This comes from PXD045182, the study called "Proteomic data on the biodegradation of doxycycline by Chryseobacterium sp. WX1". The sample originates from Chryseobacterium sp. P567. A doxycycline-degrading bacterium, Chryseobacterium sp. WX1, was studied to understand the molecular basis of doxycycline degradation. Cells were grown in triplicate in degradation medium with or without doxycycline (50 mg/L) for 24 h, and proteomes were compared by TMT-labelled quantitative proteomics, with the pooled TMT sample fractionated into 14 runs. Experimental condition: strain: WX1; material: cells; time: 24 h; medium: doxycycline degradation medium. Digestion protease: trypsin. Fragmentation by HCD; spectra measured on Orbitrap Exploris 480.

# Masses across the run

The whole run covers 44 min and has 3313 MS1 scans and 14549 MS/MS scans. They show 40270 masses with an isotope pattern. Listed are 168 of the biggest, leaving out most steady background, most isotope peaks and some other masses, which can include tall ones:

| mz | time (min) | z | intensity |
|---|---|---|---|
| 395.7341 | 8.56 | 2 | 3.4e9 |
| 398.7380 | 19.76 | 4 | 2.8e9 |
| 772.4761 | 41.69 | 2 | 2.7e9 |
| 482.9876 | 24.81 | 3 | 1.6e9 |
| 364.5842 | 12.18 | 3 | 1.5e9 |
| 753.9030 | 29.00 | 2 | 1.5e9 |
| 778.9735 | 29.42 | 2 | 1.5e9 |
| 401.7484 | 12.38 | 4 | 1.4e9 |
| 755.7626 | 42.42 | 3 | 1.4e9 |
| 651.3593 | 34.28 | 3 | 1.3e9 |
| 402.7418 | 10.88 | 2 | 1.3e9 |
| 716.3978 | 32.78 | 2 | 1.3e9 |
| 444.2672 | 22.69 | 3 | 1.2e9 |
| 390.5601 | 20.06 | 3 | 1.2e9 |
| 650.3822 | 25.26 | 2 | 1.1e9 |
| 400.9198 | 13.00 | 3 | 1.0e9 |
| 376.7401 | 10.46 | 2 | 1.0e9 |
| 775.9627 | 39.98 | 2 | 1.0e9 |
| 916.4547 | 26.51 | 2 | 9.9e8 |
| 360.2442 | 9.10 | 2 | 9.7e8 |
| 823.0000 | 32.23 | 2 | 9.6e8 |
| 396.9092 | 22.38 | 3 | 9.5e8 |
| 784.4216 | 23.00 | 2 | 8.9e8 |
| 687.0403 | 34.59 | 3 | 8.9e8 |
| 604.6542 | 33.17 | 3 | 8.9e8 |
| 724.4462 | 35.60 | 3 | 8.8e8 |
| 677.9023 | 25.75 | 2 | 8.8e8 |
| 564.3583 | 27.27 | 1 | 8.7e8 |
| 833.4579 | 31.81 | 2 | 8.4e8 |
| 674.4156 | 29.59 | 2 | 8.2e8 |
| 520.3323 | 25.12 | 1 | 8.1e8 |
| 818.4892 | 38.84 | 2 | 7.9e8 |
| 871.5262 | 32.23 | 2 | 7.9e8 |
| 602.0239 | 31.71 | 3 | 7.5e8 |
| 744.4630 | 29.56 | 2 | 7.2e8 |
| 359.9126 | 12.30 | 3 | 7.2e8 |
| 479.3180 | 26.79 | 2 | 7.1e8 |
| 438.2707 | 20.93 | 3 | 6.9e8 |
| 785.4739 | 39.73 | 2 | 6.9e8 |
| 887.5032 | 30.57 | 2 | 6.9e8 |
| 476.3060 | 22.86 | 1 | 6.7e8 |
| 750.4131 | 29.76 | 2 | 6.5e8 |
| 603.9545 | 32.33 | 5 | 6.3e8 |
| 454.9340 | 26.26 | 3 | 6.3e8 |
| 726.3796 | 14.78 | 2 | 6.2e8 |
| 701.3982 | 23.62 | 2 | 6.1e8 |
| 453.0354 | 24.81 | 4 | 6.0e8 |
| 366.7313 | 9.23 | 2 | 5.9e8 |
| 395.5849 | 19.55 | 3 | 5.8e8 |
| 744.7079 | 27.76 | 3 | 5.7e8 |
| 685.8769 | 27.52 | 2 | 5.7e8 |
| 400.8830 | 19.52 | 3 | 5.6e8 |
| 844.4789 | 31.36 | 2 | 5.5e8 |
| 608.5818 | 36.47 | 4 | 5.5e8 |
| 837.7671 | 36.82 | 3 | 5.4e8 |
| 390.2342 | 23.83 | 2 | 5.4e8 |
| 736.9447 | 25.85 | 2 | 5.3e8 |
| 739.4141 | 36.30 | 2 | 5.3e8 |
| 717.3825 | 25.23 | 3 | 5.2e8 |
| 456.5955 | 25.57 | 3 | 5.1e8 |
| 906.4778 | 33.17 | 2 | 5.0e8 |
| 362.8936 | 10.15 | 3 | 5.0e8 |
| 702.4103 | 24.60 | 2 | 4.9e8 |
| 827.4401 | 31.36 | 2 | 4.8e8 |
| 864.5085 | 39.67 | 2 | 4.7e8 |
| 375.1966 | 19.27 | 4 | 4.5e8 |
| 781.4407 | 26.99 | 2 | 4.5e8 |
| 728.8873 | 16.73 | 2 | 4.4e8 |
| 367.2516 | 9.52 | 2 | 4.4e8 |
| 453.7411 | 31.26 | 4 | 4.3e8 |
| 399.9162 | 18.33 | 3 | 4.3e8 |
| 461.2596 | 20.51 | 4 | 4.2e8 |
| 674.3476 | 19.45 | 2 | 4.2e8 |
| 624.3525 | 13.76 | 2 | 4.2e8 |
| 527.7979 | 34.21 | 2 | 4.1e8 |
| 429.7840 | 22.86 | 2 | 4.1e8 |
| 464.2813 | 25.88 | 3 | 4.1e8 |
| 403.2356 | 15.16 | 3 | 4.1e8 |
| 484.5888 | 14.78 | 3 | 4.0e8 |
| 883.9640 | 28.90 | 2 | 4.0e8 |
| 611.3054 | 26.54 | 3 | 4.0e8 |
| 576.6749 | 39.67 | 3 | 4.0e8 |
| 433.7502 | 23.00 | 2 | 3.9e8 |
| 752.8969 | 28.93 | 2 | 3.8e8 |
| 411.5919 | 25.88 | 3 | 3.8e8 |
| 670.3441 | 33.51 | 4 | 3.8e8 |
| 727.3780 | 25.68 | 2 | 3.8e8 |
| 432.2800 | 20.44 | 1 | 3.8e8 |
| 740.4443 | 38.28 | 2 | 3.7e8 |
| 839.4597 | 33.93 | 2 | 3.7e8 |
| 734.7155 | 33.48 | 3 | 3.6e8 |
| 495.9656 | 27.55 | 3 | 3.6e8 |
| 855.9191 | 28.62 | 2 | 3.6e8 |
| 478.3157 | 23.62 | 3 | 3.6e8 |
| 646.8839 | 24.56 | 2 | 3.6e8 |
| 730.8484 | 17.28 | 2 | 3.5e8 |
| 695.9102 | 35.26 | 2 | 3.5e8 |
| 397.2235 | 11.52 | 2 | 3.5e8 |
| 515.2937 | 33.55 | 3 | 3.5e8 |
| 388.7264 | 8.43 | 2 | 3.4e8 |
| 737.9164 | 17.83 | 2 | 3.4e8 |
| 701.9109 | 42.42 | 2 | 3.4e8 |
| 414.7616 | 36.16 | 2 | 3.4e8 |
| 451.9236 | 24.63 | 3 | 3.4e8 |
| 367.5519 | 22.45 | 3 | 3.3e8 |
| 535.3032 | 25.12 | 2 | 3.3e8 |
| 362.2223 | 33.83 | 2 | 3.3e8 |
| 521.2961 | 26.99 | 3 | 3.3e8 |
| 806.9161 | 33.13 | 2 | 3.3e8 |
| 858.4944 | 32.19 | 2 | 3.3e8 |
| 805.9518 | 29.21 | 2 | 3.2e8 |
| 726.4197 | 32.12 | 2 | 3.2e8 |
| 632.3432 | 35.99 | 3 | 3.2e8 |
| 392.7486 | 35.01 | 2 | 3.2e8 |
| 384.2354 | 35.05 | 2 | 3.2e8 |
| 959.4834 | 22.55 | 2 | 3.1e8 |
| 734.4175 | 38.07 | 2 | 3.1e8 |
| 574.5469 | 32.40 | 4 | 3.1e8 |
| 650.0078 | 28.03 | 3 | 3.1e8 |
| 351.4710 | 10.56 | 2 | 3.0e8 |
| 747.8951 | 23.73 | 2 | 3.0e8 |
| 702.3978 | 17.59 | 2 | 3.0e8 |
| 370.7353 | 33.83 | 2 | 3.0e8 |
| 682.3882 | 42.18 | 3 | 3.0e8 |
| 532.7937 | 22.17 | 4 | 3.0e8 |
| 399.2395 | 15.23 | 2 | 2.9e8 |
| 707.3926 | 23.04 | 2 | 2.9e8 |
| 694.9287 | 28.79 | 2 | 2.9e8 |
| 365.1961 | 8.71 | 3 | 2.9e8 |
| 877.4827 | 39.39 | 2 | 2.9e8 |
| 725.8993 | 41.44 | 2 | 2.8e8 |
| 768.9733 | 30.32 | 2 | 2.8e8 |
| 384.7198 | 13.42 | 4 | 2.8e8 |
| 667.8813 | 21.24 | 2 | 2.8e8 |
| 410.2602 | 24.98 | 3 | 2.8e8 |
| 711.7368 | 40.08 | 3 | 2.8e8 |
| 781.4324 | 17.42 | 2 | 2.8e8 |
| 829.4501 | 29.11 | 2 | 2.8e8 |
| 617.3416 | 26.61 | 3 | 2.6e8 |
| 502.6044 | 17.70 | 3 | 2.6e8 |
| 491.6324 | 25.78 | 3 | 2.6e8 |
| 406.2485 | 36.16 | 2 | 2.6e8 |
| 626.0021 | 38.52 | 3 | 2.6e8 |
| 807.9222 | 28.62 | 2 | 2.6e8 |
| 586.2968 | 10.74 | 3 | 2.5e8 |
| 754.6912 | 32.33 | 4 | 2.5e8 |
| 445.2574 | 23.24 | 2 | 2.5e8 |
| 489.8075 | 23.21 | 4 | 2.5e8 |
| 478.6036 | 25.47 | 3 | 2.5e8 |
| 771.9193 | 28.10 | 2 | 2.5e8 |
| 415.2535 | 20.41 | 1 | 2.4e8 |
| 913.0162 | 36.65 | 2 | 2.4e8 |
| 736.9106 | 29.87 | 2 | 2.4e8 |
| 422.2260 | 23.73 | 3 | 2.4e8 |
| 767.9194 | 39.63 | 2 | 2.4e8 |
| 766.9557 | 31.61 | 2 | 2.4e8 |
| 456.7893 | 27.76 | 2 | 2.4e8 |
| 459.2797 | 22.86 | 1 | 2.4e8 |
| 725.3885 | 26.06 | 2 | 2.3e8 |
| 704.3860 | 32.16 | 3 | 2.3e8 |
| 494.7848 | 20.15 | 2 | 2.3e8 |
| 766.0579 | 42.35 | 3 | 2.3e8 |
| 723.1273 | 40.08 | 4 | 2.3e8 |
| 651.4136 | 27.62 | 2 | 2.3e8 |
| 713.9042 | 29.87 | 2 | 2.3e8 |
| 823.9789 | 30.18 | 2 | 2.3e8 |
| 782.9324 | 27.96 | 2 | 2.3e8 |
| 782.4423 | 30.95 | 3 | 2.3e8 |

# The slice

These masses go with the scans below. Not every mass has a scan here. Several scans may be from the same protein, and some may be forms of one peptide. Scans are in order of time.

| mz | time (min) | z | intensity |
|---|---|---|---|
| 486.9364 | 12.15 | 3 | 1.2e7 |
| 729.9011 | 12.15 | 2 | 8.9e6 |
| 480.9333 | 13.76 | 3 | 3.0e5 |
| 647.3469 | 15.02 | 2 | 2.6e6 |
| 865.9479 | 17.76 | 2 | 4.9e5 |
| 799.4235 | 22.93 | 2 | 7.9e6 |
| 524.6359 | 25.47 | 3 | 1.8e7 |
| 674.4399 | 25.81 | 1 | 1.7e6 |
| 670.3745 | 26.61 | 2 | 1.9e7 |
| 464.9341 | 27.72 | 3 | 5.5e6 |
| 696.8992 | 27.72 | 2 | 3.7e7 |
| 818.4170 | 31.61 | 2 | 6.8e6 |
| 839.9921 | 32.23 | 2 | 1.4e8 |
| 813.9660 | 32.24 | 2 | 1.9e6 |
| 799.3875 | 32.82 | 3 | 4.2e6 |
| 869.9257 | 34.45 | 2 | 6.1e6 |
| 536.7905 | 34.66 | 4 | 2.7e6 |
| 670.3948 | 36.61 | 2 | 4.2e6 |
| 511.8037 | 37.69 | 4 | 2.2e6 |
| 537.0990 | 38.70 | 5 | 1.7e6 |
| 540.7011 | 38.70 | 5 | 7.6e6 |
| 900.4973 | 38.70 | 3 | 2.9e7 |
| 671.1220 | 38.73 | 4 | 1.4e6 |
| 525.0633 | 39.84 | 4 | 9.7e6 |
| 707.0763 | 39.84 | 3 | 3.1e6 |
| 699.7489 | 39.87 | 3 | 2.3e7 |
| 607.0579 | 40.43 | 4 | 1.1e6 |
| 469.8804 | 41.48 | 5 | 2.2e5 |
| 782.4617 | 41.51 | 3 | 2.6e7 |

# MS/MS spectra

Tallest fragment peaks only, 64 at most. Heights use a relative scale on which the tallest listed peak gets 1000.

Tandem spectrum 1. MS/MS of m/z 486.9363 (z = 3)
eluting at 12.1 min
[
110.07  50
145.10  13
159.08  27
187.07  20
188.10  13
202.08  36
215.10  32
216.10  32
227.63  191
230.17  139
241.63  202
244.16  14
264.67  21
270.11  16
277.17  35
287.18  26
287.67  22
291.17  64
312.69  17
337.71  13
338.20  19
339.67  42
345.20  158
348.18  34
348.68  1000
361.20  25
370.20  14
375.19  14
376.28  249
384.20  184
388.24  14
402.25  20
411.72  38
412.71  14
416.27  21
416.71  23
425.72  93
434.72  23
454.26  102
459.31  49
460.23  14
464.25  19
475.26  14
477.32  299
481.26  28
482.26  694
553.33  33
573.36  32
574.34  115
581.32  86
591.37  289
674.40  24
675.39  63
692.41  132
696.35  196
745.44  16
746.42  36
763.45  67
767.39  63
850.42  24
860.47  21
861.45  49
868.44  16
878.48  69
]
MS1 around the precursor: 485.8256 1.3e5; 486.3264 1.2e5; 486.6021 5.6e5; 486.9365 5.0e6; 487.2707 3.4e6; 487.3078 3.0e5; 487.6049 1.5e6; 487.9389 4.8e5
Fragment matches:
376.28	y1 +K[+229.1629]
477.32	y2 +T
591.37	y3 +N
692.41	y4 +T
763.45	y5 +A
878.48	y6 +D
345.20	b1 +[+229.1629]-D
482.26	b2 +H
241.63	b2++
581.32	b3 +V
291.17	b3++
696.35	b4 +D
348.68	b4++
767.39	b5 +A
384.20	b5++
868.44	b6 +T
434.72	b6++
459.31	y2-H2O
573.36	y3-H2O
574.34	y3-NH3
287.18	y3-H2O++
287.67	y3-NH3++
674.40	y4-H2O
675.39	y4-NH3
337.71	y4-H2O++
338.20	y4-NH3++
745.44	y5-H2O
746.42	y5-NH3
860.47	y6-H2O
861.45	y6-NH3
464.25	b2-H2O
339.67	b4-H2O++
375.19	b5-H2O++
850.42	b6-H2O
425.72	b6-H2O++
454.26	a2
553.33	a3
159.08	internal DA-CO
187.07	internal DA
188.10	internal TN-CO
215.10	internal VD
216.10	internal TN
110.07	H immonium
230.17	intact tag
Candidate: [+229.1629]-DHVDATNTK[+229.1629] - 99%
Source protein: NTF2-like N-terminal transpeptidase (EU348_18255, A0A411DRM0, Chryseobacterium indologenes)

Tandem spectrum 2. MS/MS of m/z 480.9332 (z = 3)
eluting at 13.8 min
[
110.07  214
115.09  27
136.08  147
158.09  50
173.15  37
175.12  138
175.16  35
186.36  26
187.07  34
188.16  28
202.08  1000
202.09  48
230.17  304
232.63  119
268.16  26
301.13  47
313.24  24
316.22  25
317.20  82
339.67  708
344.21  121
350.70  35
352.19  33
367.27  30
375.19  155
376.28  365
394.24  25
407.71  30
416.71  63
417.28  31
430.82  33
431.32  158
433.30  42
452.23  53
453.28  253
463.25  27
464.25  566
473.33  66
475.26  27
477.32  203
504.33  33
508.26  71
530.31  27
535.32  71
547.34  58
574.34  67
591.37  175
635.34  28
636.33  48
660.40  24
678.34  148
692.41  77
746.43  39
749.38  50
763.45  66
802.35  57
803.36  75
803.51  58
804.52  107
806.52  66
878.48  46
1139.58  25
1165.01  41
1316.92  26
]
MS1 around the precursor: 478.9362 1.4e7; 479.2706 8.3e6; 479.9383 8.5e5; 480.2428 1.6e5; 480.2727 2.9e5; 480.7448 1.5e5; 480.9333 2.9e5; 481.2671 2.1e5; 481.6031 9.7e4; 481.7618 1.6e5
Relative to scan 1, this peptide measures about 18.01 Da lighter. The peaks in common include scan 1's y1, y2, y3, y4, y5 and y6. Moved by the same mass, divided by the ion's charge: scan 1's b2 to 464.25, b2++ to 232.63, b4 to 678.34, b4++ to 339.67, b5 to 749.38.
Fragment matches:
376.28	y1 +K[+229.1629]
477.32	y2 +T
591.37	y3 +N
692.41	y4 +T
763.45	y5 +A
878.48	y6 +D
464.25	b2 +[+229.1629]-D[-18.0106]H
232.63	b2++
678.34	b4 +VD
339.67	b4++
749.38	b5 +A
375.19	b5++
574.34	y3-NH3
416.71	b6-H2O++
535.32	a3
475.26	prec-NH3+++
187.07	internal DA
110.07	H immonium
230.17	intact tag
Candidate: [+229.1629]-D[-18.0106]HVDATNTK[+229.1629] - 90%
Source protein: NTF2-like N-terminal transpeptidase (EU348_18255, A0A411DRM0, Chryseobacterium indologenes)

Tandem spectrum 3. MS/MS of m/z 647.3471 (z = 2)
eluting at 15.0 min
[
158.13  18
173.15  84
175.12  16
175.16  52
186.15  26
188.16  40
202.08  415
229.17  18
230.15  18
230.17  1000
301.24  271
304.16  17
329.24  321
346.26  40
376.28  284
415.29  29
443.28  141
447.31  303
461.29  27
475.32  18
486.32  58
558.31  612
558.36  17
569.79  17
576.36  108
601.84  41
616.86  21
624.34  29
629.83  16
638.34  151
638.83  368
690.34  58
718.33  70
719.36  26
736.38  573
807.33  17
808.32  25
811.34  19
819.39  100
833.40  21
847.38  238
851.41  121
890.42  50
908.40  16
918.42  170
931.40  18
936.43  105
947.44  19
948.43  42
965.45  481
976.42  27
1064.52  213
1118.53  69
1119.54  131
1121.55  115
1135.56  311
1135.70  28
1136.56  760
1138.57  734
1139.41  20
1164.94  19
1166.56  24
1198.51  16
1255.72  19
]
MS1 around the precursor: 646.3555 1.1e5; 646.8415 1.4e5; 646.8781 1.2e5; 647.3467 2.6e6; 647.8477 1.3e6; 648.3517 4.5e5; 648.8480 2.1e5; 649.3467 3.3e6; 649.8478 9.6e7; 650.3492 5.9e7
Fragment matches:
376.28	y1 +K[+229.1629]
447.31	y2 +A
576.36	y3 +E
736.38	y4 +C[+57.0215]
851.41	y5 +D
965.45	y6 +N
329.24	b1 +[+229.1629]-V
443.28	b2 +N
558.31	b3 +D
718.33	b4 +C[+57.0215]
847.38	b5 +E
918.42	b6 +A
719.36	y4-NH3
833.40	y5-H2O
947.44	y6-H2O
948.43	y6-NH3
301.24	a1
415.29	a2
690.34	a4
819.39	a5
890.42	a6
638.34	prec-H2O++
638.83	prec-NH3++
230.17	intact tag
Candidate: [+229.1629]-VNDC[+57.0215]EAK[+229.1629] - 99%
Source protein: Acetate--CoA ligase (acs, A0A411DN85, Chryseobacterium indologenes)

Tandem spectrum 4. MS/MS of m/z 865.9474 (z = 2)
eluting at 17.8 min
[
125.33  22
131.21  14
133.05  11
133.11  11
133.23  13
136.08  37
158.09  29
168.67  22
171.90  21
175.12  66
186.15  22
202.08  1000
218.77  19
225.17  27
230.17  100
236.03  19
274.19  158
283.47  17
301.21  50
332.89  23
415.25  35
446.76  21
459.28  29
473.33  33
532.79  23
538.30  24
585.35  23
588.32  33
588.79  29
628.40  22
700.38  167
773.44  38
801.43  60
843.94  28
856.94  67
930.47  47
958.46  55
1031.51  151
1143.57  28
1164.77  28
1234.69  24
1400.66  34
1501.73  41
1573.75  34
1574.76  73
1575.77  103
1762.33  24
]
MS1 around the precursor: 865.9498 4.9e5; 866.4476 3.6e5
Fragment matches:
175.12	y1 +R
274.19	y2 +V
930.47	y9
1031.51	y10 +T
301.21	b1 +[+229.1629]-A
415.25	b2 +N
585.35	b4 +IG
700.38	b5 +N[+0.9840]
801.43	b6 +T
158.09	y1-NH3
773.44	a6
856.94	prec-H2O++
230.17	intact tag
Candidate: [+229.1629]-ANIGN[+0.9840]TPASSQADVR - 99%
Source protein: RagB/SusD family nutrient uptake outer membrane protein (EU348_03055, A0A411DIM2, Chryseobacterium indologenes)

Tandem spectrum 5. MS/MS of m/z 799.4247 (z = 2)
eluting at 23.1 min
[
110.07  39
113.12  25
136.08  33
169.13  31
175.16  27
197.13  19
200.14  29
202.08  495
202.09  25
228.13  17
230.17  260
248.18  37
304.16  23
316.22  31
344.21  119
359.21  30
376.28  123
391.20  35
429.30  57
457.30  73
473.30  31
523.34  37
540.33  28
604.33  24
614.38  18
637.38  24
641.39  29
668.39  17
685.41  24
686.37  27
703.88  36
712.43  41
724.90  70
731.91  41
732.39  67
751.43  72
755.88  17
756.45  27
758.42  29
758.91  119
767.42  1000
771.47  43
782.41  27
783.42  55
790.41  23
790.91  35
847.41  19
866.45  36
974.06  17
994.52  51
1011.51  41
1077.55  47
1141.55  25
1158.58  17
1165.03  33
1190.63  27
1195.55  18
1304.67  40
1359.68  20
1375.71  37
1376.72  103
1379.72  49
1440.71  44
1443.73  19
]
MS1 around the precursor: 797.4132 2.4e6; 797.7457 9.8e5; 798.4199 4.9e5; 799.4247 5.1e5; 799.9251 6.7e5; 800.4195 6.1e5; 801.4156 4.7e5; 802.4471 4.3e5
Fragment matches:
376.28	y1 +K[+229.1629]
523.34	y2 +F
637.38	y3 +N
751.43	y4 +N
866.45	y5 +D
994.52	y6 +Q
1141.55	y7 +M[+15.9949]
344.21	b1 +[+229.1629]-N
457.30	b2 +L
604.33	b3 +M[+15.9949]
732.39	b4 +Q
847.41	b5 +D
1077.55	y7-CH4SO
1190.63	y8-CH4SO
540.33	b3-CH4SO
668.39	b4-CH4SO
783.42	b5-CH4SO
1011.51	b7-CH4SO
1158.58	b8-CH4SO
316.22	a1
429.30	a2
767.42	prec-CH4SO++
790.41	prec-H2O++
790.91	prec-NH3++
230.17	intact tag
Candidate: [+229.1629]-NLM[+15.9949]QDNNFK[+229.1629] - 99%
Source protein: NTF2-like N-terminal transpeptidase (EU348_18255, A0A411DRM0, Chryseobacterium indologenes)

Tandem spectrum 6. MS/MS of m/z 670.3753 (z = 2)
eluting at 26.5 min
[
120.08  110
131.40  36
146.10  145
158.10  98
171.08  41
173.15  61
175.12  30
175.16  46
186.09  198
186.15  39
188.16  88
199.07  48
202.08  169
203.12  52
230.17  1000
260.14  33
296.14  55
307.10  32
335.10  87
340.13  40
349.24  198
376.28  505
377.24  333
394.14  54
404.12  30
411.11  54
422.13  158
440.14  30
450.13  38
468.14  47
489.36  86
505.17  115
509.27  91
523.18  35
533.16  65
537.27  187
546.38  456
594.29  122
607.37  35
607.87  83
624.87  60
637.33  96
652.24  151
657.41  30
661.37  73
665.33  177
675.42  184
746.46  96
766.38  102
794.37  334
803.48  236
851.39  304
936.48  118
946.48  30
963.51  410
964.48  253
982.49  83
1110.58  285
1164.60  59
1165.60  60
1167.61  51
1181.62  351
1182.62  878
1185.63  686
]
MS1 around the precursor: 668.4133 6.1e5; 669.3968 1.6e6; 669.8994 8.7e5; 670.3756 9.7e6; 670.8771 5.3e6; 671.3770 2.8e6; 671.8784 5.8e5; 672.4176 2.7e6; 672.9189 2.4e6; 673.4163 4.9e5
Fragment matches:
376.28	y1 +K[+229.1629]
489.36	y2 +I
546.38	y3 +G
675.42	y4 +E
746.46	y5 +A
803.48	y6 +G
963.51	y7 +C[+57.0215]
377.24	b1 +[+229.1629]-F
537.27	b2 +C[+57.0215]
594.29	b3 +G
665.33	b4 +A
794.37	b5 +E
851.39	b6 +G
964.48	b7 +I
657.41	y4-H2O
349.24	a1
509.27	a2
637.33	a4
766.38	a5
936.48	a7
661.37	prec-H2O++
120.08	F immonium
230.17	intact tag
Candidate: [+229.1629]-FC[+57.0215]GAEGIK[+229.1629] - 99%
Source protein: Thiol peroxidase (EU348_10235, A0A411DU13, Chryseobacterium indologenes)

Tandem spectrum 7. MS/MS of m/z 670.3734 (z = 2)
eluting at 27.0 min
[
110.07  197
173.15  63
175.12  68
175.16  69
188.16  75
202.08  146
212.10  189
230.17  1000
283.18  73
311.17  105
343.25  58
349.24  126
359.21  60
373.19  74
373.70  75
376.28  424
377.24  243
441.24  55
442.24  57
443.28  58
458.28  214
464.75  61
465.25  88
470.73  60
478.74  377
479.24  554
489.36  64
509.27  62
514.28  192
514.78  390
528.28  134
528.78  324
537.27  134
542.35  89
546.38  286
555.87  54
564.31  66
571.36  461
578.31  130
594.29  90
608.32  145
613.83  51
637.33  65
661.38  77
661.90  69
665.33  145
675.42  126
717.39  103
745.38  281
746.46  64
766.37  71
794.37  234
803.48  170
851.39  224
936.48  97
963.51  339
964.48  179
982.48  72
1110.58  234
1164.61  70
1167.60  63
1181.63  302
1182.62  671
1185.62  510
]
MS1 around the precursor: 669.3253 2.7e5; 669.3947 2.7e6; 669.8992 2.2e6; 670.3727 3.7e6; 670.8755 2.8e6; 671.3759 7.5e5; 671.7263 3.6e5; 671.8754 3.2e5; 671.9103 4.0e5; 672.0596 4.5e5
The same precursor as scan 6. Recurring here: that scan's b7, y1, y2, y3, y4, y5, y6 and y7.
Fragment matches:
376.28	y1 +K[+229.1629]
489.36	y2 +I
546.38	y3 +G
675.42	y4 +E
746.46	y5 +A
803.48	y6 +G
963.51	y7 +C[+57.0215]
377.24	b1 +[+229.1629]-F
537.27	b2 +C[+57.0215]
594.29	b3 +G
665.33	b4 +A
794.37	b5 +E
851.39	b6 +G
964.48	b7 +I
349.24	a1
509.27	a2
637.33	a4
766.37	a5
936.48	a7
230.17	intact tag
Candidate: [+229.1629]-FC[+57.0215]GAEGIK[+229.1629] - 99%
Source protein: Thiol peroxidase (EU348_10235, A0A411DU13, Chryseobacterium indologenes)

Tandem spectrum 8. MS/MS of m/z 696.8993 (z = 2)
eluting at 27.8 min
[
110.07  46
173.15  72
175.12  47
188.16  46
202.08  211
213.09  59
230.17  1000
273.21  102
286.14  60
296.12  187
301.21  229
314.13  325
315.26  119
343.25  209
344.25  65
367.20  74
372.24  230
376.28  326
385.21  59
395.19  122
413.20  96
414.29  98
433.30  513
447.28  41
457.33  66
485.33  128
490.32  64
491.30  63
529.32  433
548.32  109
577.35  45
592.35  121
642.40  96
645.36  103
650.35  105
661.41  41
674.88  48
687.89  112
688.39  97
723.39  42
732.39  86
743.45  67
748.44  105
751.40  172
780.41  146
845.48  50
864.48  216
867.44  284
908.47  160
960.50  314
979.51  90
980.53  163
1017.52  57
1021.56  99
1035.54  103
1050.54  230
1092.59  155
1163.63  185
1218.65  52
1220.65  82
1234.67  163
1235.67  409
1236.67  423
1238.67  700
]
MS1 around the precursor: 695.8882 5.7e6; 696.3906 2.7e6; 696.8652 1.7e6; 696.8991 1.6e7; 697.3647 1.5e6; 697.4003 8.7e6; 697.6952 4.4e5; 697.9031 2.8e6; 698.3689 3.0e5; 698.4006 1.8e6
Fragment matches:
376.28	y1 +K[+229.1629]
433.30	y2 +G
548.32	y3 +D
661.41	y4 +L
748.44	y5 +S
908.47	y6 +C[+57.0215]
1021.56	y7 +L
1092.59	y8 +A
301.21	b1 +[+229.1629]-A
372.24	b2 +A
485.33	b3 +L
645.36	b4 +C[+57.0215]
732.39	b5 +S
845.48	b6 +L
960.50	b7 +D
1017.52	b8 +G
273.21	a1
344.25	a2
457.33	a3
687.89	prec-H2O++
688.39	prec-NH3++
286.14	internal LDG
230.17	intact tag
Candidate: [+229.1629]-AALC[+57.0215]SLDGK[+229.1629] - 99%
Source protein: Hydroxymethylbilane synthase (EU348_18135, A0A411DRJ4, Chryseobacterium indologenes)

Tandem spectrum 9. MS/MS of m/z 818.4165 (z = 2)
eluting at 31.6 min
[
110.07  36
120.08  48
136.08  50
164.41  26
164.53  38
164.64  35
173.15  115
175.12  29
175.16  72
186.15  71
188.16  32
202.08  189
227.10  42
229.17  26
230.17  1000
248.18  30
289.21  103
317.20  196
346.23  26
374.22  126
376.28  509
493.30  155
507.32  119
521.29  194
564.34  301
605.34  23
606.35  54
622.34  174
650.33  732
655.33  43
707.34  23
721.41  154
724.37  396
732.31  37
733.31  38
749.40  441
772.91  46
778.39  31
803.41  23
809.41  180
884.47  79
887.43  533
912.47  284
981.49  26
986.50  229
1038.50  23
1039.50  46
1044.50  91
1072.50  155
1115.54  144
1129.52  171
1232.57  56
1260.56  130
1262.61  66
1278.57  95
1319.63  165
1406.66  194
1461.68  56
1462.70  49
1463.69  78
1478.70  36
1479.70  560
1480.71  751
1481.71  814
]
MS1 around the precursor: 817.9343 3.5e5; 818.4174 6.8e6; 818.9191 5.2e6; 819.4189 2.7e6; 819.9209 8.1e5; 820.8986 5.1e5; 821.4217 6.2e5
Fragment matches:
376.28	y1 +K[+229.1629]
507.32	y2 +M
564.34	y3 +G
724.37	y4 +C[+57.0215]
887.43	y5 +Y
986.50	y6 +V
1115.54	y7 +E
1262.61	y8 +F
1319.63	y9 +G
317.20	b1 +[+229.1629]-S
374.22	b2 +G
521.29	b3 +F
650.33	b4 +E
749.40	b5 +V
912.47	b6 +Y
1072.50	b7 +C[+57.0215]
1129.52	b8 +G
1260.56	b9 +M
707.34	y4-NH3
289.21	a1
346.23	a2
493.30	a3
622.34	a4
721.41	a5
884.47	a6
1044.50	a7
1232.57	a9
809.41	prec-H2O++
120.08	F immonium
136.08	Y immonium
230.17	intact tag
Candidate: [+229.1629]-SGFEVYC[+57.0215]GMK[+229.1629] - 99%
Source protein: a variant or close relative of TonB-dependent receptor (EG352_20275, A0AAD0Z3Y7, Chryseobacterium indologenes)

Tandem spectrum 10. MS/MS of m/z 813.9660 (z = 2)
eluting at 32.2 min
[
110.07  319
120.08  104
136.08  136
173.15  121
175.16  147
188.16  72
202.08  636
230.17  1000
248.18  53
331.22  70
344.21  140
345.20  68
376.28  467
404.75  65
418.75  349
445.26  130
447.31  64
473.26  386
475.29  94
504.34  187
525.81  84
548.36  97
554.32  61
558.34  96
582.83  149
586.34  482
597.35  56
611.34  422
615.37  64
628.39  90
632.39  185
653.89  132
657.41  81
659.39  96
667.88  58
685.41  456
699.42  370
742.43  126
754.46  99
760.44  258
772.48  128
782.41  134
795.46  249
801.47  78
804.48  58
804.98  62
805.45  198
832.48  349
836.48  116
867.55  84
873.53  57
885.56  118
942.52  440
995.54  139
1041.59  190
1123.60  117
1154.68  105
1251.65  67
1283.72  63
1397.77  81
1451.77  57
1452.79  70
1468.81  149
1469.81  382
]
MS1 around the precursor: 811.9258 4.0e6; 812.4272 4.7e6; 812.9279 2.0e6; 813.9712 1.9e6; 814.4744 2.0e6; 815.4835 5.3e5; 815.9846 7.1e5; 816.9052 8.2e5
Fragment matches:
376.28	y1 +K[+229.1629]
504.34	y2 +Q
632.39	y3 +Q
795.46	y4 +Y
942.52	y5 +F
1041.59	y6 +V
1154.68	y7 +L
1283.72	y8 +E
344.21	b1 +[+229.1629]-N
473.26	b2 +E
586.34	b3 +L
685.41	b4 +V
832.48	b5 +F
995.54	b6 +Y
1123.60	b7 +Q
1251.65	b8 +Q
615.37	y3-NH3
445.26	a2
558.34	a3
657.41	a4
804.48	a5
805.45	prec-NH3++
120.08	F immonium
136.08	Y immonium
230.17	intact tag
Candidate: [+229.1629]-NELVFYQQK[+229.1629] - 99%
Source protein: histidine kinase (EU348_13020, A0A411DNV7, Chryseobacterium indologenes)

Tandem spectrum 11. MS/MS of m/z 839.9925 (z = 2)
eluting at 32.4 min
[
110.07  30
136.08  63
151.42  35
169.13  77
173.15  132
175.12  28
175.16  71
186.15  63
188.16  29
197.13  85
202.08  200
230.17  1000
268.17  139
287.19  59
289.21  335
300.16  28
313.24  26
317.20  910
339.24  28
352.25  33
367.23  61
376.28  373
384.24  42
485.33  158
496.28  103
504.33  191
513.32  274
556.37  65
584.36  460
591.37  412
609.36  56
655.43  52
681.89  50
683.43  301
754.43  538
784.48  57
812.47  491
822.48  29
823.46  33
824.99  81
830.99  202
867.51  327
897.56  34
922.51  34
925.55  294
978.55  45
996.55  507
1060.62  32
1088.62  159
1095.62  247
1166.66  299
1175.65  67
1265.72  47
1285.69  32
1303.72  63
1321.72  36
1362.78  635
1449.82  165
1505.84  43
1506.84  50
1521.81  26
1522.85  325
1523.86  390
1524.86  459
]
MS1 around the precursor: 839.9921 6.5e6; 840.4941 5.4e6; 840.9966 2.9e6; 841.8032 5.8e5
Fragment matches:
376.28	y1 +K[+229.1629]
504.33	y2 +Q
591.37	y3 +S
754.43	y4 +Y
867.51	y5 +I
996.55	y6 +E
1095.62	y7 +V
1166.66	y8 +A
1265.72	y9 +V
1362.78	y10 +P
681.89	y10++
317.20	b1 +[+229.1629]-S
513.32	b3 +PV
584.36	b4 +A
683.43	b5 +V
812.47	b6 +E
925.55	b7 +I
1088.62	b8 +Y
1175.65	b9 +S
1303.72	b10 +Q
978.55	y6-H2O
1285.69	b10-H2O
289.21	a1
485.33	a3
556.37	a4
655.43	a5
784.48	a6
897.56	a7
1060.62	a8
830.99	prec-H2O++
169.13	internal PV-CO
197.13	internal PV
268.17	internal PVA
300.16	internal AVE
367.23	internal PVAV
496.28	internal PVAVE
609.36	internal PVAVEI
136.08	Y immonium
230.17	intact tag
Candidate: [+229.1629]-SPVAVEIYSQK[+229.1629] - 99%
Source protein: TonB-dependent receptor (EG352_20275, A0AAD0Z3Y7, Chryseobacterium indologenes)

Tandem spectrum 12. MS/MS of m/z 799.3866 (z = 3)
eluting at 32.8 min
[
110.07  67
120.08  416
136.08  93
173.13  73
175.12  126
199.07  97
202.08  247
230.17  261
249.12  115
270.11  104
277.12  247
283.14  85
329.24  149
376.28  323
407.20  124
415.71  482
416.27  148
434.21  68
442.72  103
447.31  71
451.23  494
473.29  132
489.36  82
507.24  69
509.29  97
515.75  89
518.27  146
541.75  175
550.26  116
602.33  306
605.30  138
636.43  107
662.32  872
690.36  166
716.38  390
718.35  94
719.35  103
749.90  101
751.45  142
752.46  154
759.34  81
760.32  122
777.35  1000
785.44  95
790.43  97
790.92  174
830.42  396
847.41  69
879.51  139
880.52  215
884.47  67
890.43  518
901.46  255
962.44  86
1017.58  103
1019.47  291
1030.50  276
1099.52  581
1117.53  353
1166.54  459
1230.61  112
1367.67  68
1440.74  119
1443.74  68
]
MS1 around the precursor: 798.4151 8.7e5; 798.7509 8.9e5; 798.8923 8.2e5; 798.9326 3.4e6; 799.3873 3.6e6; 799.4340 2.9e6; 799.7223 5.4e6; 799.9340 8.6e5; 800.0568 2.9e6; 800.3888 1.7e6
Fragment matches:
175.12	y1 +R
518.27	y6
605.30	y7 +S
662.32	y8 +G
777.35	y9 +N[+0.9840]
890.43	y10 +I
1019.47	y11 +E
1166.54	y12 +F
962.44	y19++
329.24	b1 +[+229.1629]-V
416.27	b2 +S
473.29	b3 +G
602.33	b4 +E
716.38	b5 +N
830.42	b6 +N
901.46	b7 +A
1030.50	b8 +E
1117.53	b9 +S
1230.61	b10 +I
759.34	y9-H2O
760.32	y9-NH3
1099.52	b9-H2O
249.12	internal FE-CO
277.12	internal FE
120.08	F immonium
230.17	intact tag
Candidate: [+229.1629]-VSGENNAESIFEIN[+0.9840]GSGGTAGR - 99%
Source protein: RagB/SusD family nutrient uptake outer membrane protein (EU348_03055, A0A411DIM2, Chryseobacterium indologenes)

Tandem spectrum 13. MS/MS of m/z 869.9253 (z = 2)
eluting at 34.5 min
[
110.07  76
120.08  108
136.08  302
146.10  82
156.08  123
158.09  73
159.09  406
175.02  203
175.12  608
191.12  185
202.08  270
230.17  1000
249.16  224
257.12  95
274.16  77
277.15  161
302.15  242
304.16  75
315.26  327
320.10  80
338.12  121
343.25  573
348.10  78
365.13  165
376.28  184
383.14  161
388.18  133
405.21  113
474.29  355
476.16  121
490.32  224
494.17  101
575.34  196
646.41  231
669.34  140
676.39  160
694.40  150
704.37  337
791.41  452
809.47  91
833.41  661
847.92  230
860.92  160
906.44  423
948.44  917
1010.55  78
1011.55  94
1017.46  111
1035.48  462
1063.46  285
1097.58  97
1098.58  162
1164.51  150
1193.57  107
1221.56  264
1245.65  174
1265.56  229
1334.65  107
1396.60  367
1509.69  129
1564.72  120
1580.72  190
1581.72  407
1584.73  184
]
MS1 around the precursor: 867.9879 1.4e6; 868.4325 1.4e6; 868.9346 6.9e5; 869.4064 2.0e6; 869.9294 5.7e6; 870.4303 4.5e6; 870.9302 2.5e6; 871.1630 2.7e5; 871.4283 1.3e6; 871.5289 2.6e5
Fragment matches:
175.12	y1 +R
304.16	y2 +E
405.21	y3 +T
704.37	y5 +WI
833.41	y6 +E
948.44	y7 +D
1063.46	y8 +N[+0.9840]
1164.51	y9 +T
1265.56	y10 +T
1396.60	y11 +M
343.25	b1 +[+229.1629]-L
474.29	b2 +M
575.34	b3 +T
676.39	b4 +T
791.41	b5 +N[+0.9840]
906.44	b6 +D
1035.48	b7 +E
1221.56	b8 +W
1334.65	b9 +I
1564.72	b11 +TE
158.09	y1-NH3
388.18	y3-NH3
315.26	a1
1193.57	a8
860.92	prec-H2O++
159.09	W immonium
230.17	intact tag
Candidate: [+229.1629]-LMTTN[+0.9840]DEWITER - 99%
Source protein: Beta-ketoacyl-[acyl-carrier-protein] synthase III (fabH, A0A411DIT0, Chryseobacterium indologenes)

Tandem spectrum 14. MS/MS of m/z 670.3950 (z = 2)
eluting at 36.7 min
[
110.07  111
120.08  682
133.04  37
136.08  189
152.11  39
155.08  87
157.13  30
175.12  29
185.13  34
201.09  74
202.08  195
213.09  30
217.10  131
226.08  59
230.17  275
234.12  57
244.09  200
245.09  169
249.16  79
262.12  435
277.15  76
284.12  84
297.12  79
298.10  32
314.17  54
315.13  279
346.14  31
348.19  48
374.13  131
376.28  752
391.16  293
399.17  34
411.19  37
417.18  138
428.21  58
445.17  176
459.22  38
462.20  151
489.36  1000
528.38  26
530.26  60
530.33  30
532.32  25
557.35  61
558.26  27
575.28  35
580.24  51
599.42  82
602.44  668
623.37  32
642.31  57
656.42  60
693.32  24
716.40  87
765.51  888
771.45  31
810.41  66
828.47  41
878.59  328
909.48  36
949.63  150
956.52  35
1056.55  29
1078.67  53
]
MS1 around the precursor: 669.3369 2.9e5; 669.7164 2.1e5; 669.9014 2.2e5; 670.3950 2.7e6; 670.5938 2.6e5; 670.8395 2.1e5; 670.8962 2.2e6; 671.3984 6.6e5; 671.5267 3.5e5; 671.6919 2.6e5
Fragment matches:
376.28	y1 +K[+229.1629]
489.36	y2 +I
602.44	y3 +I
765.51	y4 +Y
878.59	y5 +L
949.63	y6 +A
1078.67	y7 +E
262.12	b2 +FN
391.16	b3 +E
462.20	b4 +A
575.28	b5 +L
245.09	b2-NH3
374.13	b3-NH3
445.17	b4-NH3
558.26	b5-NH3
234.12	a2
157.13	internal AL-CO
185.13	internal AL
201.09	internal EA
226.08	internal NE-H2O
244.09	internal NE
249.16	internal LY-CO
277.15	internal LY
297.12	internal NEA-H2O
314.17	internal EAL
315.13	internal NEA
348.19	internal ALY
428.21	internal NEAL
120.08	F immonium
136.08	Y immonium
230.17	intact tag
Candidate: FNEALYIIK[+229.1629] - 50%; alternatively FNEALYILK[+229.1629] - 50%
The sequence fits with Ile and with Leu.
Source protein: NTF2-like N-terminal transpeptidase (EU348_18255, A0A411DRM0, Chryseobacterium indologenes)

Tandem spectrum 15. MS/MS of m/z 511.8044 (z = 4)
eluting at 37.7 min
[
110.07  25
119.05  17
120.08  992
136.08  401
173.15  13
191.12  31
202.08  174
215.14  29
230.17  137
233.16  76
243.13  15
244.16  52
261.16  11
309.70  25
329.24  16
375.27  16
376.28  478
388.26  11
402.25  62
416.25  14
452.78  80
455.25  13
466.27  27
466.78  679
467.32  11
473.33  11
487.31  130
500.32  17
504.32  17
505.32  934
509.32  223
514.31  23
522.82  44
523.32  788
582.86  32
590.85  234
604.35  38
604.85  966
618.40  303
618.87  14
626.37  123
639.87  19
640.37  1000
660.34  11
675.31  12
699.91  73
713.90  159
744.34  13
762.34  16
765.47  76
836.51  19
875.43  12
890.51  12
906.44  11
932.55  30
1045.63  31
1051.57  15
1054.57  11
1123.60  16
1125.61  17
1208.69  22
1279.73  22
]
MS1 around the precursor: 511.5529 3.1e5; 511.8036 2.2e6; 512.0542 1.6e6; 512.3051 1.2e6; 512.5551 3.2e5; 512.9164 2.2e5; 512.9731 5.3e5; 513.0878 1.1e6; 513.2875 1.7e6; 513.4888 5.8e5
Fragment matches:
376.28	y1 +K[+229.1629]
505.32	y2 +E
618.40	y3 +I
309.70	y3++
765.47	y4 +F
836.51	y5 +A
402.25	b3++ +[+229.1629]-SK[+229.1629]E
932.55	b4 +E
466.78	b4++
1045.63	b5 +I
523.32	b5++
1208.69	b6 +Y
604.85	b6++
1279.73	b7 +A
640.37	b7++
713.90	b8++ +F
487.31	y2-H2O
244.16	y2-H2O++
514.31	b5-H2O++
215.14	internal EI-CO
233.16	internal FI-CO
243.13	internal EI
261.16	internal FI
120.08	F immonium
136.08	Y immonium
230.17	intact tag
Candidate: [+229.1629]-SK[+229.1629]EEIYAFIEK[+229.1629] - 98%
Source protein: RagB/SusD family nutrient uptake outer membrane protein (EU348_03055, A0A411DIM2, Chryseobacterium indologenes)

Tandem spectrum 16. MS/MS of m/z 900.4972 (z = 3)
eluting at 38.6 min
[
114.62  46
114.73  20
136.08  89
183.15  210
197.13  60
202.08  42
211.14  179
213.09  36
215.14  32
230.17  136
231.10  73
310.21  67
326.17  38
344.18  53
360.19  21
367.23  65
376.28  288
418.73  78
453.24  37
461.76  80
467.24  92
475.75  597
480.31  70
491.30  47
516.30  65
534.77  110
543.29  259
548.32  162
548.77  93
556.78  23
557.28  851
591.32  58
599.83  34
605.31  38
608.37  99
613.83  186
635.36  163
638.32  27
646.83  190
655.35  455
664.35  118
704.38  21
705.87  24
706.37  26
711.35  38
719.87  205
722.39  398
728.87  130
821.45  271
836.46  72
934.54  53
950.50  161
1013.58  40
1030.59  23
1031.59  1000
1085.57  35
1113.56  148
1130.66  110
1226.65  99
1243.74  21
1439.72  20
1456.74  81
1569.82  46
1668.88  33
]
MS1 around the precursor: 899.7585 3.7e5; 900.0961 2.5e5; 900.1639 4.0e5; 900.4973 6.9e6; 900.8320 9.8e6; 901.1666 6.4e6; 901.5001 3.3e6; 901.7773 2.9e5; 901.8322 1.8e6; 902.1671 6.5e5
Fragment matches:
376.28	y1 +K[+229.1629]
491.30	y2 +D
548.32	y3 +G
635.36	y4 +S
722.39	y5 +S
821.45	y6 +V
934.54	y7 +I
1031.59	y8 +P
516.30	y8++
1130.66	y9 +V
1243.74	y10 +I
367.23	b1 +[+229.1629]-H
480.31	b2 +L
608.37	b3 +Q
836.46	b5 +NN
418.73	b5++
950.50	b6 +N
475.75	b6++
1113.56	b7 +Y
557.28	b7++
1226.65	b8 +L
613.83	b8++
664.35	b9++ +T
1456.74	b10 +E
728.87	b10++
1569.82	b11 +I
1668.88	b12 +V
704.38	y5-H2O
1013.58	y8-H2O
467.24	b6-NH3++
548.77	b7-NH3++
605.31	b8-NH3++
655.35	b9-H2O++
1439.72	b10-NH3
719.87	b10-H2O++
1085.57	a7
183.15	internal PI-CO
197.13	internal VP
211.14	internal PI
213.09	internal TE-H2O
215.14	internal LT
231.10	internal TE
310.21	internal IVP
326.17	internal LTE-H2O
344.18	internal LTE
136.08	Y immonium
230.17	intact tag
Candidate: [+229.1629]-HLQNNNYLTEIVPIVSSGDK[+229.1629] - 99%
Source protein: Hydroxymethylbilane synthase (EU348_18135, A0A411DRJ4, Chryseobacterium indologenes)

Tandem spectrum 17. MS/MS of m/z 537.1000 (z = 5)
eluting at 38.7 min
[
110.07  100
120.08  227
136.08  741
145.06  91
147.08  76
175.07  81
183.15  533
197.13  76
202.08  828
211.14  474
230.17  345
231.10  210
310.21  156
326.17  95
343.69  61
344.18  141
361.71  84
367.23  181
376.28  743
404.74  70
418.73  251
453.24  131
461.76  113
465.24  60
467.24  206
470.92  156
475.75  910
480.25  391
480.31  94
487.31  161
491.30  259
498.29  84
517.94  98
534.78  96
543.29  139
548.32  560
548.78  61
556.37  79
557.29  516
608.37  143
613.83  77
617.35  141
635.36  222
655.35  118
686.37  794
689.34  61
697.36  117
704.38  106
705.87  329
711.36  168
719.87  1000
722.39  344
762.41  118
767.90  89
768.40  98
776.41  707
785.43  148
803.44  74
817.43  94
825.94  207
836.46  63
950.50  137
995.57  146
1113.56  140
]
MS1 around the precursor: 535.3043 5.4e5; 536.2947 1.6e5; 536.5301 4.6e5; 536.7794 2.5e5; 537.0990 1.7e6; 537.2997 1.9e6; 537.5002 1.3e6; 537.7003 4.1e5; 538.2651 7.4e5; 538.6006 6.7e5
Relative to scan 16, the neutral mass is about 18.01 Da lighter. Recurring here: that scan's b7, b7++, b8++, y1, y2, y3, y4 and y5. Shifted by that mass, divided by the ion's charge: scan 16's b9++ to 655.35, b10++ to 719.87.
Fragment matches:
376.28	y1 +K[+229.1629]
491.30	y2 +D
548.32	y3 +G
635.36	y4 +S
722.39	y5 +S
367.23	b1 +[+229.1629]-H
480.31	b2 +L
608.37	b3 +Q
361.71	b4++ +N
836.46	b5 +N
418.73	b5++
950.50	b6 +N
475.75	b6++
1113.56	b7 +Y
557.29	b7++
613.83	b8++ +L
655.35	b9++ +T[-18.0106]
719.87	b10++ +E
776.41	b11++ +I
825.94	b12++ +V
617.35	y4-H2O
704.38	y5-H2O
803.44	y6-H2O
467.24	b6-NH3++
548.78	b7-NH3++
711.36	b10-NH3++
767.90	b11-NH3++
817.43	b12-NH3++
145.06	internal SG
147.08	internal SS-CO
175.07	internal SS
183.15	internal PI-CO
197.13	internal LT[-18.0106]
211.14	internal PI
310.21	internal IVP
326.17	internal LT[-18.0106]E
110.07	H immonium
136.08	Y immonium
230.17	intact tag
768.40	b11-NH3++ iso1
Candidate: [+229.1629]-HLQNNNYLT[-18.0106]EIVPIVSSGDK[+229.1629] - 85%
Source protein: Hydroxymethylbilane synthase (EU348_18135, A0A411DRJ4, Chryseobacterium indologenes)

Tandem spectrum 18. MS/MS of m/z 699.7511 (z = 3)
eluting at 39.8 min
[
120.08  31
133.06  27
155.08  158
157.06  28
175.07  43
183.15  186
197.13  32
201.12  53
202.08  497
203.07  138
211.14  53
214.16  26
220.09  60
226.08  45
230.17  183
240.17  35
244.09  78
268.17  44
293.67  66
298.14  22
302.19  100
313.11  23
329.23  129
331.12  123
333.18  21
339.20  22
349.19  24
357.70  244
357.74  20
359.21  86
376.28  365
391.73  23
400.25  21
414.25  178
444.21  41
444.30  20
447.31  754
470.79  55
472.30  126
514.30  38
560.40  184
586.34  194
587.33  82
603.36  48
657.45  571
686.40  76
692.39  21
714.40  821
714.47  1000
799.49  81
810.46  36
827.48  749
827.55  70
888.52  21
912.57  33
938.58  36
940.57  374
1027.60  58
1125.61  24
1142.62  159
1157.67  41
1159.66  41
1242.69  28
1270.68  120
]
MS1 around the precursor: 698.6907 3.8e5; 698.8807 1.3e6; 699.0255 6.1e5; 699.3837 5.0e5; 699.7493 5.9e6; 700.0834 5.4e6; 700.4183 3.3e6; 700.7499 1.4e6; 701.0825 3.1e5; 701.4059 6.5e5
Fragment matches:
376.28	y1 +K[+229.1629]
447.31	y2 +A
560.40	y3 +I
657.45	y4 +P
329.23	y4++
714.47	y5 +G
357.74	y5++
827.55	y6 +I
1157.67	y9 +SDQ
359.21	b1 +[+229.1629]-E
472.30	b2 +I
586.34	b3 +N
714.40	b4 +Q
827.48	b5 +L
940.57	b6 +I
1027.60	b7 +S
1142.62	b8 +D
1270.68	b9 +Q
938.58	y7-NH3
810.46	b5-NH3
1125.61	b8-NH3
444.30	a2
686.40	a4
799.49	a5
912.57	a6
1242.69	a9
155.08	internal GP
175.07	internal SD-CO
183.15	internal PI-CO
201.12	internal IS
203.07	internal SD
211.14	internal PI
244.09	internal DQ
268.17	internal IGP
313.11	internal SDQ-H2O
331.12	internal SDQ
339.20	internal GPIA
444.21	internal ISDQ
230.17	intact tag
Candidate: [+229.1629]-EINQLISDQIGPIAK[+229.1629] - 99%
Source protein: Acetate--CoA ligase (acs, A0A411DN85, Chryseobacterium indologenes)

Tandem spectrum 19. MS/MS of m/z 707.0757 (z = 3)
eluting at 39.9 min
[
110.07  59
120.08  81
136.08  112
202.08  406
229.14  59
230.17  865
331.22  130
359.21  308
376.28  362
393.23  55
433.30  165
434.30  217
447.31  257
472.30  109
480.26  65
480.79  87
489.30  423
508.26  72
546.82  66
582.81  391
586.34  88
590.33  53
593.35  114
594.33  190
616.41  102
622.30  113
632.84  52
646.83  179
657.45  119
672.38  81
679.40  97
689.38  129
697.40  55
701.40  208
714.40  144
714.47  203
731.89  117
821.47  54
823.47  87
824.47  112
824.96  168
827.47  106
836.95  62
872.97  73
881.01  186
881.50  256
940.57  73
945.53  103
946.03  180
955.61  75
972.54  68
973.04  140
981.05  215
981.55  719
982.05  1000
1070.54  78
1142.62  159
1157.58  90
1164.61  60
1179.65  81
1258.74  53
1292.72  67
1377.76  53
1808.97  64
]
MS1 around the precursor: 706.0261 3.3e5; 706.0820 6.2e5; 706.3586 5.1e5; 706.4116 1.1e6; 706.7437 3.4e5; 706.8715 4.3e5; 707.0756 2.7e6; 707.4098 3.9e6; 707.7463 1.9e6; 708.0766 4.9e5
Compared with scan 18, this peptide measures about 21.97 Da heavier. Shared peaks include that scan's b3, b4, b5, b6, y1, y2, y4 and y5. Shifted by that mass: that scan's b8 to 1164.61, y9 to 1179.65.
Fragment matches:
376.28	y1 +K[+229.1629]
447.31	y2 +A
657.45	y4 +PI
714.47	y5 +G
955.61	y7 +QI
546.82	y8++ +D[+21.9819]
1179.65	y9 +S
590.33	y9++
824.47	y13++
881.01	y14++ +I
359.21	b1 +[+229.1629]-E
472.30	b2 +I
586.34	b3 +N
714.40	b4 +Q
827.47	b5 +L
940.57	b6 +I
1164.61	b8 +SD[+21.9819]
331.22	a1
701.40	prec-NH3+++
230.17	intact tag
824.96	y13++ iso1
881.50	y14++ iso1
Candidate: [+229.1629]-EINQLISDQIGPIAK[+229.1629] + a sodium ion in place of a proton (+21.982 Da) (site open) - 90%
Source protein: Acetate--CoA ligase (acs, A0A411DN85, Chryseobacterium indologenes)

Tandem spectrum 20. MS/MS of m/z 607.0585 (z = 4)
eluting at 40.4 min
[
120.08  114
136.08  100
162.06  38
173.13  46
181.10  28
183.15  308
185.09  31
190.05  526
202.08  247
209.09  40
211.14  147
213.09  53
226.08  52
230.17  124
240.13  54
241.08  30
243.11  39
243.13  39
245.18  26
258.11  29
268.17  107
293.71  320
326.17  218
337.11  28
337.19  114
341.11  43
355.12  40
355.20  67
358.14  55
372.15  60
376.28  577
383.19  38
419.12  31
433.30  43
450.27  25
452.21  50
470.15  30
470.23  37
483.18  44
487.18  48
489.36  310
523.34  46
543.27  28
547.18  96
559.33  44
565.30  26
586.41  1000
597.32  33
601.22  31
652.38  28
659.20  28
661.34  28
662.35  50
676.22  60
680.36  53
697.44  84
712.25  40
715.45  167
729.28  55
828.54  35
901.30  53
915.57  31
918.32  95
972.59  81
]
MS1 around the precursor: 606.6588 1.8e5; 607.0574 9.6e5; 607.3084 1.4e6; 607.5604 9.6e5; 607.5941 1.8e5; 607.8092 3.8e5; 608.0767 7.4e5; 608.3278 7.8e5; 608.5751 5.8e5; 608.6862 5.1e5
Fragment matches:
376.28	y1 +K[+229.1629]
489.36	y2 +L
245.18	y2++
586.41	y3 +P
293.71	y3++
715.45	y4 +E
828.54	y5 +I
915.57	y6 +S
972.59	y7 +G
190.05	b1 +[+42.0106]-M[+15.9949]
419.12	b3 +DN
547.18	b4 +Q
676.22	b5 +E
918.32	b7 +NQ
697.44	y4-H2O
241.08	b2-CH4SO
355.12	b3-CH4SO
483.18	b4-CH4SO
659.20	b5-NH3
901.30	b7-NH3
162.06	a1
183.15	internal PI-CO
185.09	internal DP-CO
211.14	internal PI
213.09	internal DP
243.11	internal NQ
243.13	internal IE
258.11	internal QE
268.17	internal PLG
326.17	internal PID
355.20	internal PLGS
358.14	internal DNQ
372.15	internal NQE
383.19	internal DPLG
487.18	internal DNQE
597.32	internal PLGSIE
230.17	intact tag
Candidate: [+42.0106]-M[+15.9949]DNQENQPIDPLGSIEPLK[+229.1629] - 99%
Source protein: Toxic anion resistance protein (CRDW_34450, A0ABN7CI13, Chryseobacterium gambrini)

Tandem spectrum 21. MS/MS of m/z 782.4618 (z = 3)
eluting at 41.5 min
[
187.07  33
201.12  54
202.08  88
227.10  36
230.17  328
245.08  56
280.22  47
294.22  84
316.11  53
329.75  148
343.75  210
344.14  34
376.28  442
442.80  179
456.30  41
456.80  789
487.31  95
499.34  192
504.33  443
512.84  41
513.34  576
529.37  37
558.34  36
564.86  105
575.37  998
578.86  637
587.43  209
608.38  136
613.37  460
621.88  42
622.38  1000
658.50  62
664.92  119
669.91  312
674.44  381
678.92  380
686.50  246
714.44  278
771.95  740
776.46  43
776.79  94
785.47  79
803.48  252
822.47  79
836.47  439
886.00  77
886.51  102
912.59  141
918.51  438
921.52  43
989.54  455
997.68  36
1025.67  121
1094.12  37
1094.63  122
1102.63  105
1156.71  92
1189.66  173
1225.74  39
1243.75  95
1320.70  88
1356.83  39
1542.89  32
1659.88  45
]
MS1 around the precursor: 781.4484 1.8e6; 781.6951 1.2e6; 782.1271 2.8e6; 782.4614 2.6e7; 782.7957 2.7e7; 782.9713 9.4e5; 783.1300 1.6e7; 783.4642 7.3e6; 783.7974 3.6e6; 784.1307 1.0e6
Fragment matches:
376.28	y1 +K[+229.1629]
504.33	y2 +Q
575.37	y3 +A
674.44	y4 +V
803.48	y5 +E
918.51	y6 +D
989.54	y7 +A
1102.63	y8 +L
1189.66	y9 +S
1320.70	y10 +M
1659.88	y13 +PEI
587.43	b1 +[+229.1629]-K[+229.1629]
294.22	b1++
686.50	b2 +V
343.75	b2++
912.59	b4 +PE
456.80	b4++
1025.67	b5 +I
513.34	b5++
1156.71	b6 +M
578.86	b6++
1243.75	b7 +S
622.38	b7++
1356.83	b8 +L
678.92	b8++
714.44	b9++ +A
1542.89	b10 +D
771.95	b10++
836.47	b11++ +E
886.00	b12++ +V
921.52	b13++ +A
487.31	y2-NH3
558.34	y3-NH3
785.47	y5-H2O
1225.74	b7-H2O
613.37	b7-H2O++
669.91	b8-H2O++
658.50	a2
997.68	a5
776.46	prec-H2O+++
776.79	prec-NH3+++
187.07	internal AD
201.12	internal SL
227.10	internal PE
245.08	internal DE
316.11	internal ADE
344.14	internal DEV
230.17	intact tag
886.51	b12++ iso1
Candidate: [+229.1629]-K[+229.1629]VPEIMSLADEVAQK[+229.1629] - 99%
Source protein: NTF2-like N-terminal transpeptidase (EU348_18255, A0A411DRM0, Chryseobacterium indologenes)

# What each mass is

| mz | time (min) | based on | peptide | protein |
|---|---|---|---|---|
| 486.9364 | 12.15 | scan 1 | [+229.1629]-DHVDATNTK[+229.1629] | NTF2-like N-terminal transpeptidase (A0A411DRM0) |
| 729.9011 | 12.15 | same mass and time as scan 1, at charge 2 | [+229.1629]-DHVDATNTK[+229.1629] | NTF2-like N-terminal transpeptidase (A0A411DRM0) |
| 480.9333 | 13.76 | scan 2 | [+229.1629]-D[-18.0106]HVDATNTK[+229.1629] | NTF2-like N-terminal transpeptidase (A0A411DRM0) |
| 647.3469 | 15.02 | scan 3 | [+229.1629]-VNDC[+57.0215]EAK[+229.1629] | acs |
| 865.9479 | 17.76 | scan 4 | [+229.1629]-ANIGN[+0.9840]TPASSQADVR | RagB/SusD family nutrient uptake outer membrane protein (A0A411DIM2) |
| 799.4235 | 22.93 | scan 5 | [+229.1629]-NLM[+15.9949]QDNNFK[+229.1629] | NTF2-like N-terminal transpeptidase (A0A411DRM0) |
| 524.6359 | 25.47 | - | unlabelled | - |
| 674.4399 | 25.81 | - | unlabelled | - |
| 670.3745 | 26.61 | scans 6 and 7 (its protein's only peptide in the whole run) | [+229.1629]-FC[+57.0215]GAEGIK[+229.1629] | Thiol peroxidase (A0A411DU13) (rests on one peptide) |
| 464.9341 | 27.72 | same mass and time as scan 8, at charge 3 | [+229.1629]-AALC[+57.0215]SLDGK[+229.1629] | Hydroxymethylbilane synthase (A0A411DRJ4) |
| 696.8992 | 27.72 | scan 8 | [+229.1629]-AALC[+57.0215]SLDGK[+229.1629] | Hydroxymethylbilane synthase (A0A411DRJ4) |
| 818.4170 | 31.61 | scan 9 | [+229.1629]-SGFEVYC[+57.0215]GMK[+229.1629] | a variant or close relative of TonB-dependent receptor (A0AAD0Z3Y7) |
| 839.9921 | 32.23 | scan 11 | [+229.1629]-SPVAVEIYSQK[+229.1629] | TonB-dependent receptor (A0AAD0Z3Y7) |
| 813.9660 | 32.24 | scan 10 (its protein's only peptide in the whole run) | [+229.1629]-NELVFYQQK[+229.1629] | histidine kinase (A0A411DNV7) (rests on one peptide) |
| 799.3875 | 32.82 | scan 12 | [+229.1629]-VSGENNAESIFEIN[+0.9840]GSGGTAGR | RagB/SusD family nutrient uptake outer membrane protein (A0A411DIM2) |
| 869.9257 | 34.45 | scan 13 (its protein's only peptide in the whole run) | [+229.1629]-LMTTN[+0.9840]DEWITER | fabH (rests on one peptide) |
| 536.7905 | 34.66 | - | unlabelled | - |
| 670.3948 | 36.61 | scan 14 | FNEALYIIK[+229.1629] (I or L uncertain) | NTF2-like N-terminal transpeptidase (A0A411DRM0) |
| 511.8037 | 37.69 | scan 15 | [+229.1629]-SK[+229.1629]EEIYAFIEK[+229.1629] | RagB/SusD family nutrient uptake outer membrane protein (A0A411DIM2) |
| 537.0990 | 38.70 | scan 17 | [+229.1629]-HLQNNNYLT[-18.0106]EIVPIVSSGDK[+229.1629] | Hydroxymethylbilane synthase (A0A411DRJ4) |
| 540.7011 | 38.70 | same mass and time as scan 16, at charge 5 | [+229.1629]-HLQNNNYLTEIVPIVSSGDK[+229.1629] | Hydroxymethylbilane synthase (A0A411DRJ4) |
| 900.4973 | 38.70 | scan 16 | [+229.1629]-HLQNNNYLTEIVPIVSSGDK[+229.1629] | Hydroxymethylbilane synthase (A0A411DRJ4) |
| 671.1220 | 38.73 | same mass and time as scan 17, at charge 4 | [+229.1629]-HLQNNNYLT[-18.0106]EIVPIVSSGDK[+229.1629] | Hydroxymethylbilane synthase (A0A411DRJ4) |
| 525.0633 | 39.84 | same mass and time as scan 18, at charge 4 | [+229.1629]-EINQLISDQIGPIAK[+229.1629] | acs |
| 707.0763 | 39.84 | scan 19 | [+229.1629]-EINQLISDQIGPIAK[+229.1629], carrying a sodium ion in place of a proton (+21.982 Da) at an undetermined site | acs |
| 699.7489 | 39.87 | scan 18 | [+229.1629]-EINQLISDQIGPIAK[+229.1629] | acs |
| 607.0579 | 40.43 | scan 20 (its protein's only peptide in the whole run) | [+42.0106]-M[+15.9949]DNQENQPIDPLGSIEPLK[+229.1629] | Toxic anion resistance protein (A0ABN7CI13) (rests on one peptide) |
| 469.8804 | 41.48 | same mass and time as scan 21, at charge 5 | [+229.1629]-K[+229.1629]VPEIMSLADEVAQK[+229.1629] | NTF2-like N-terminal transpeptidase (A0A411DRM0) |
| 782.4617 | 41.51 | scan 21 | [+229.1629]-K[+229.1629]VPEIMSLADEVAQK[+229.1629] | NTF2-like N-terminal transpeptidase (A0A411DRM0) |

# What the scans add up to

- Scans 1, 2, 5, 14 and 21: 4 peptides of NTF2-like N-terminal transpeptidase (EU348_18255, A0A411DRM0, Chryseobacterium indologenes). These scans cover residues 21-29, 50-58, 82-96 and 190-198 of its 399 residues.
- Scans 3, 18 and 19: 2 peptides of Acetate--CoA ligase (acs, A0A411DN85, Chryseobacterium indologenes). These scans cover residues 163-169 and 567-581 of its 635 residues.
- Scans 4, 12 and 15: 3 peptides of RagB/SusD family nutrient uptake outer membrane protein (EU348_03055, A0A411DIM2, Chryseobacterium indologenes). These scans cover residues 189-199, 261-282 and 402-416 of its 483 residues.
- Scans 8, 16 and 17: 2 peptides of Hydroxymethylbilane synthase (EU348_18135, A0A411DRJ4, Chryseobacterium indologenes). These scans cover residues 24-43 and 253-261 of its 302 residues.
- Scans 9 and 11: 2 peptides of TonB-dependent receptor (EG352_20275, A0AAD0Z3Y7, Chryseobacterium indologenes) or of its close relatives.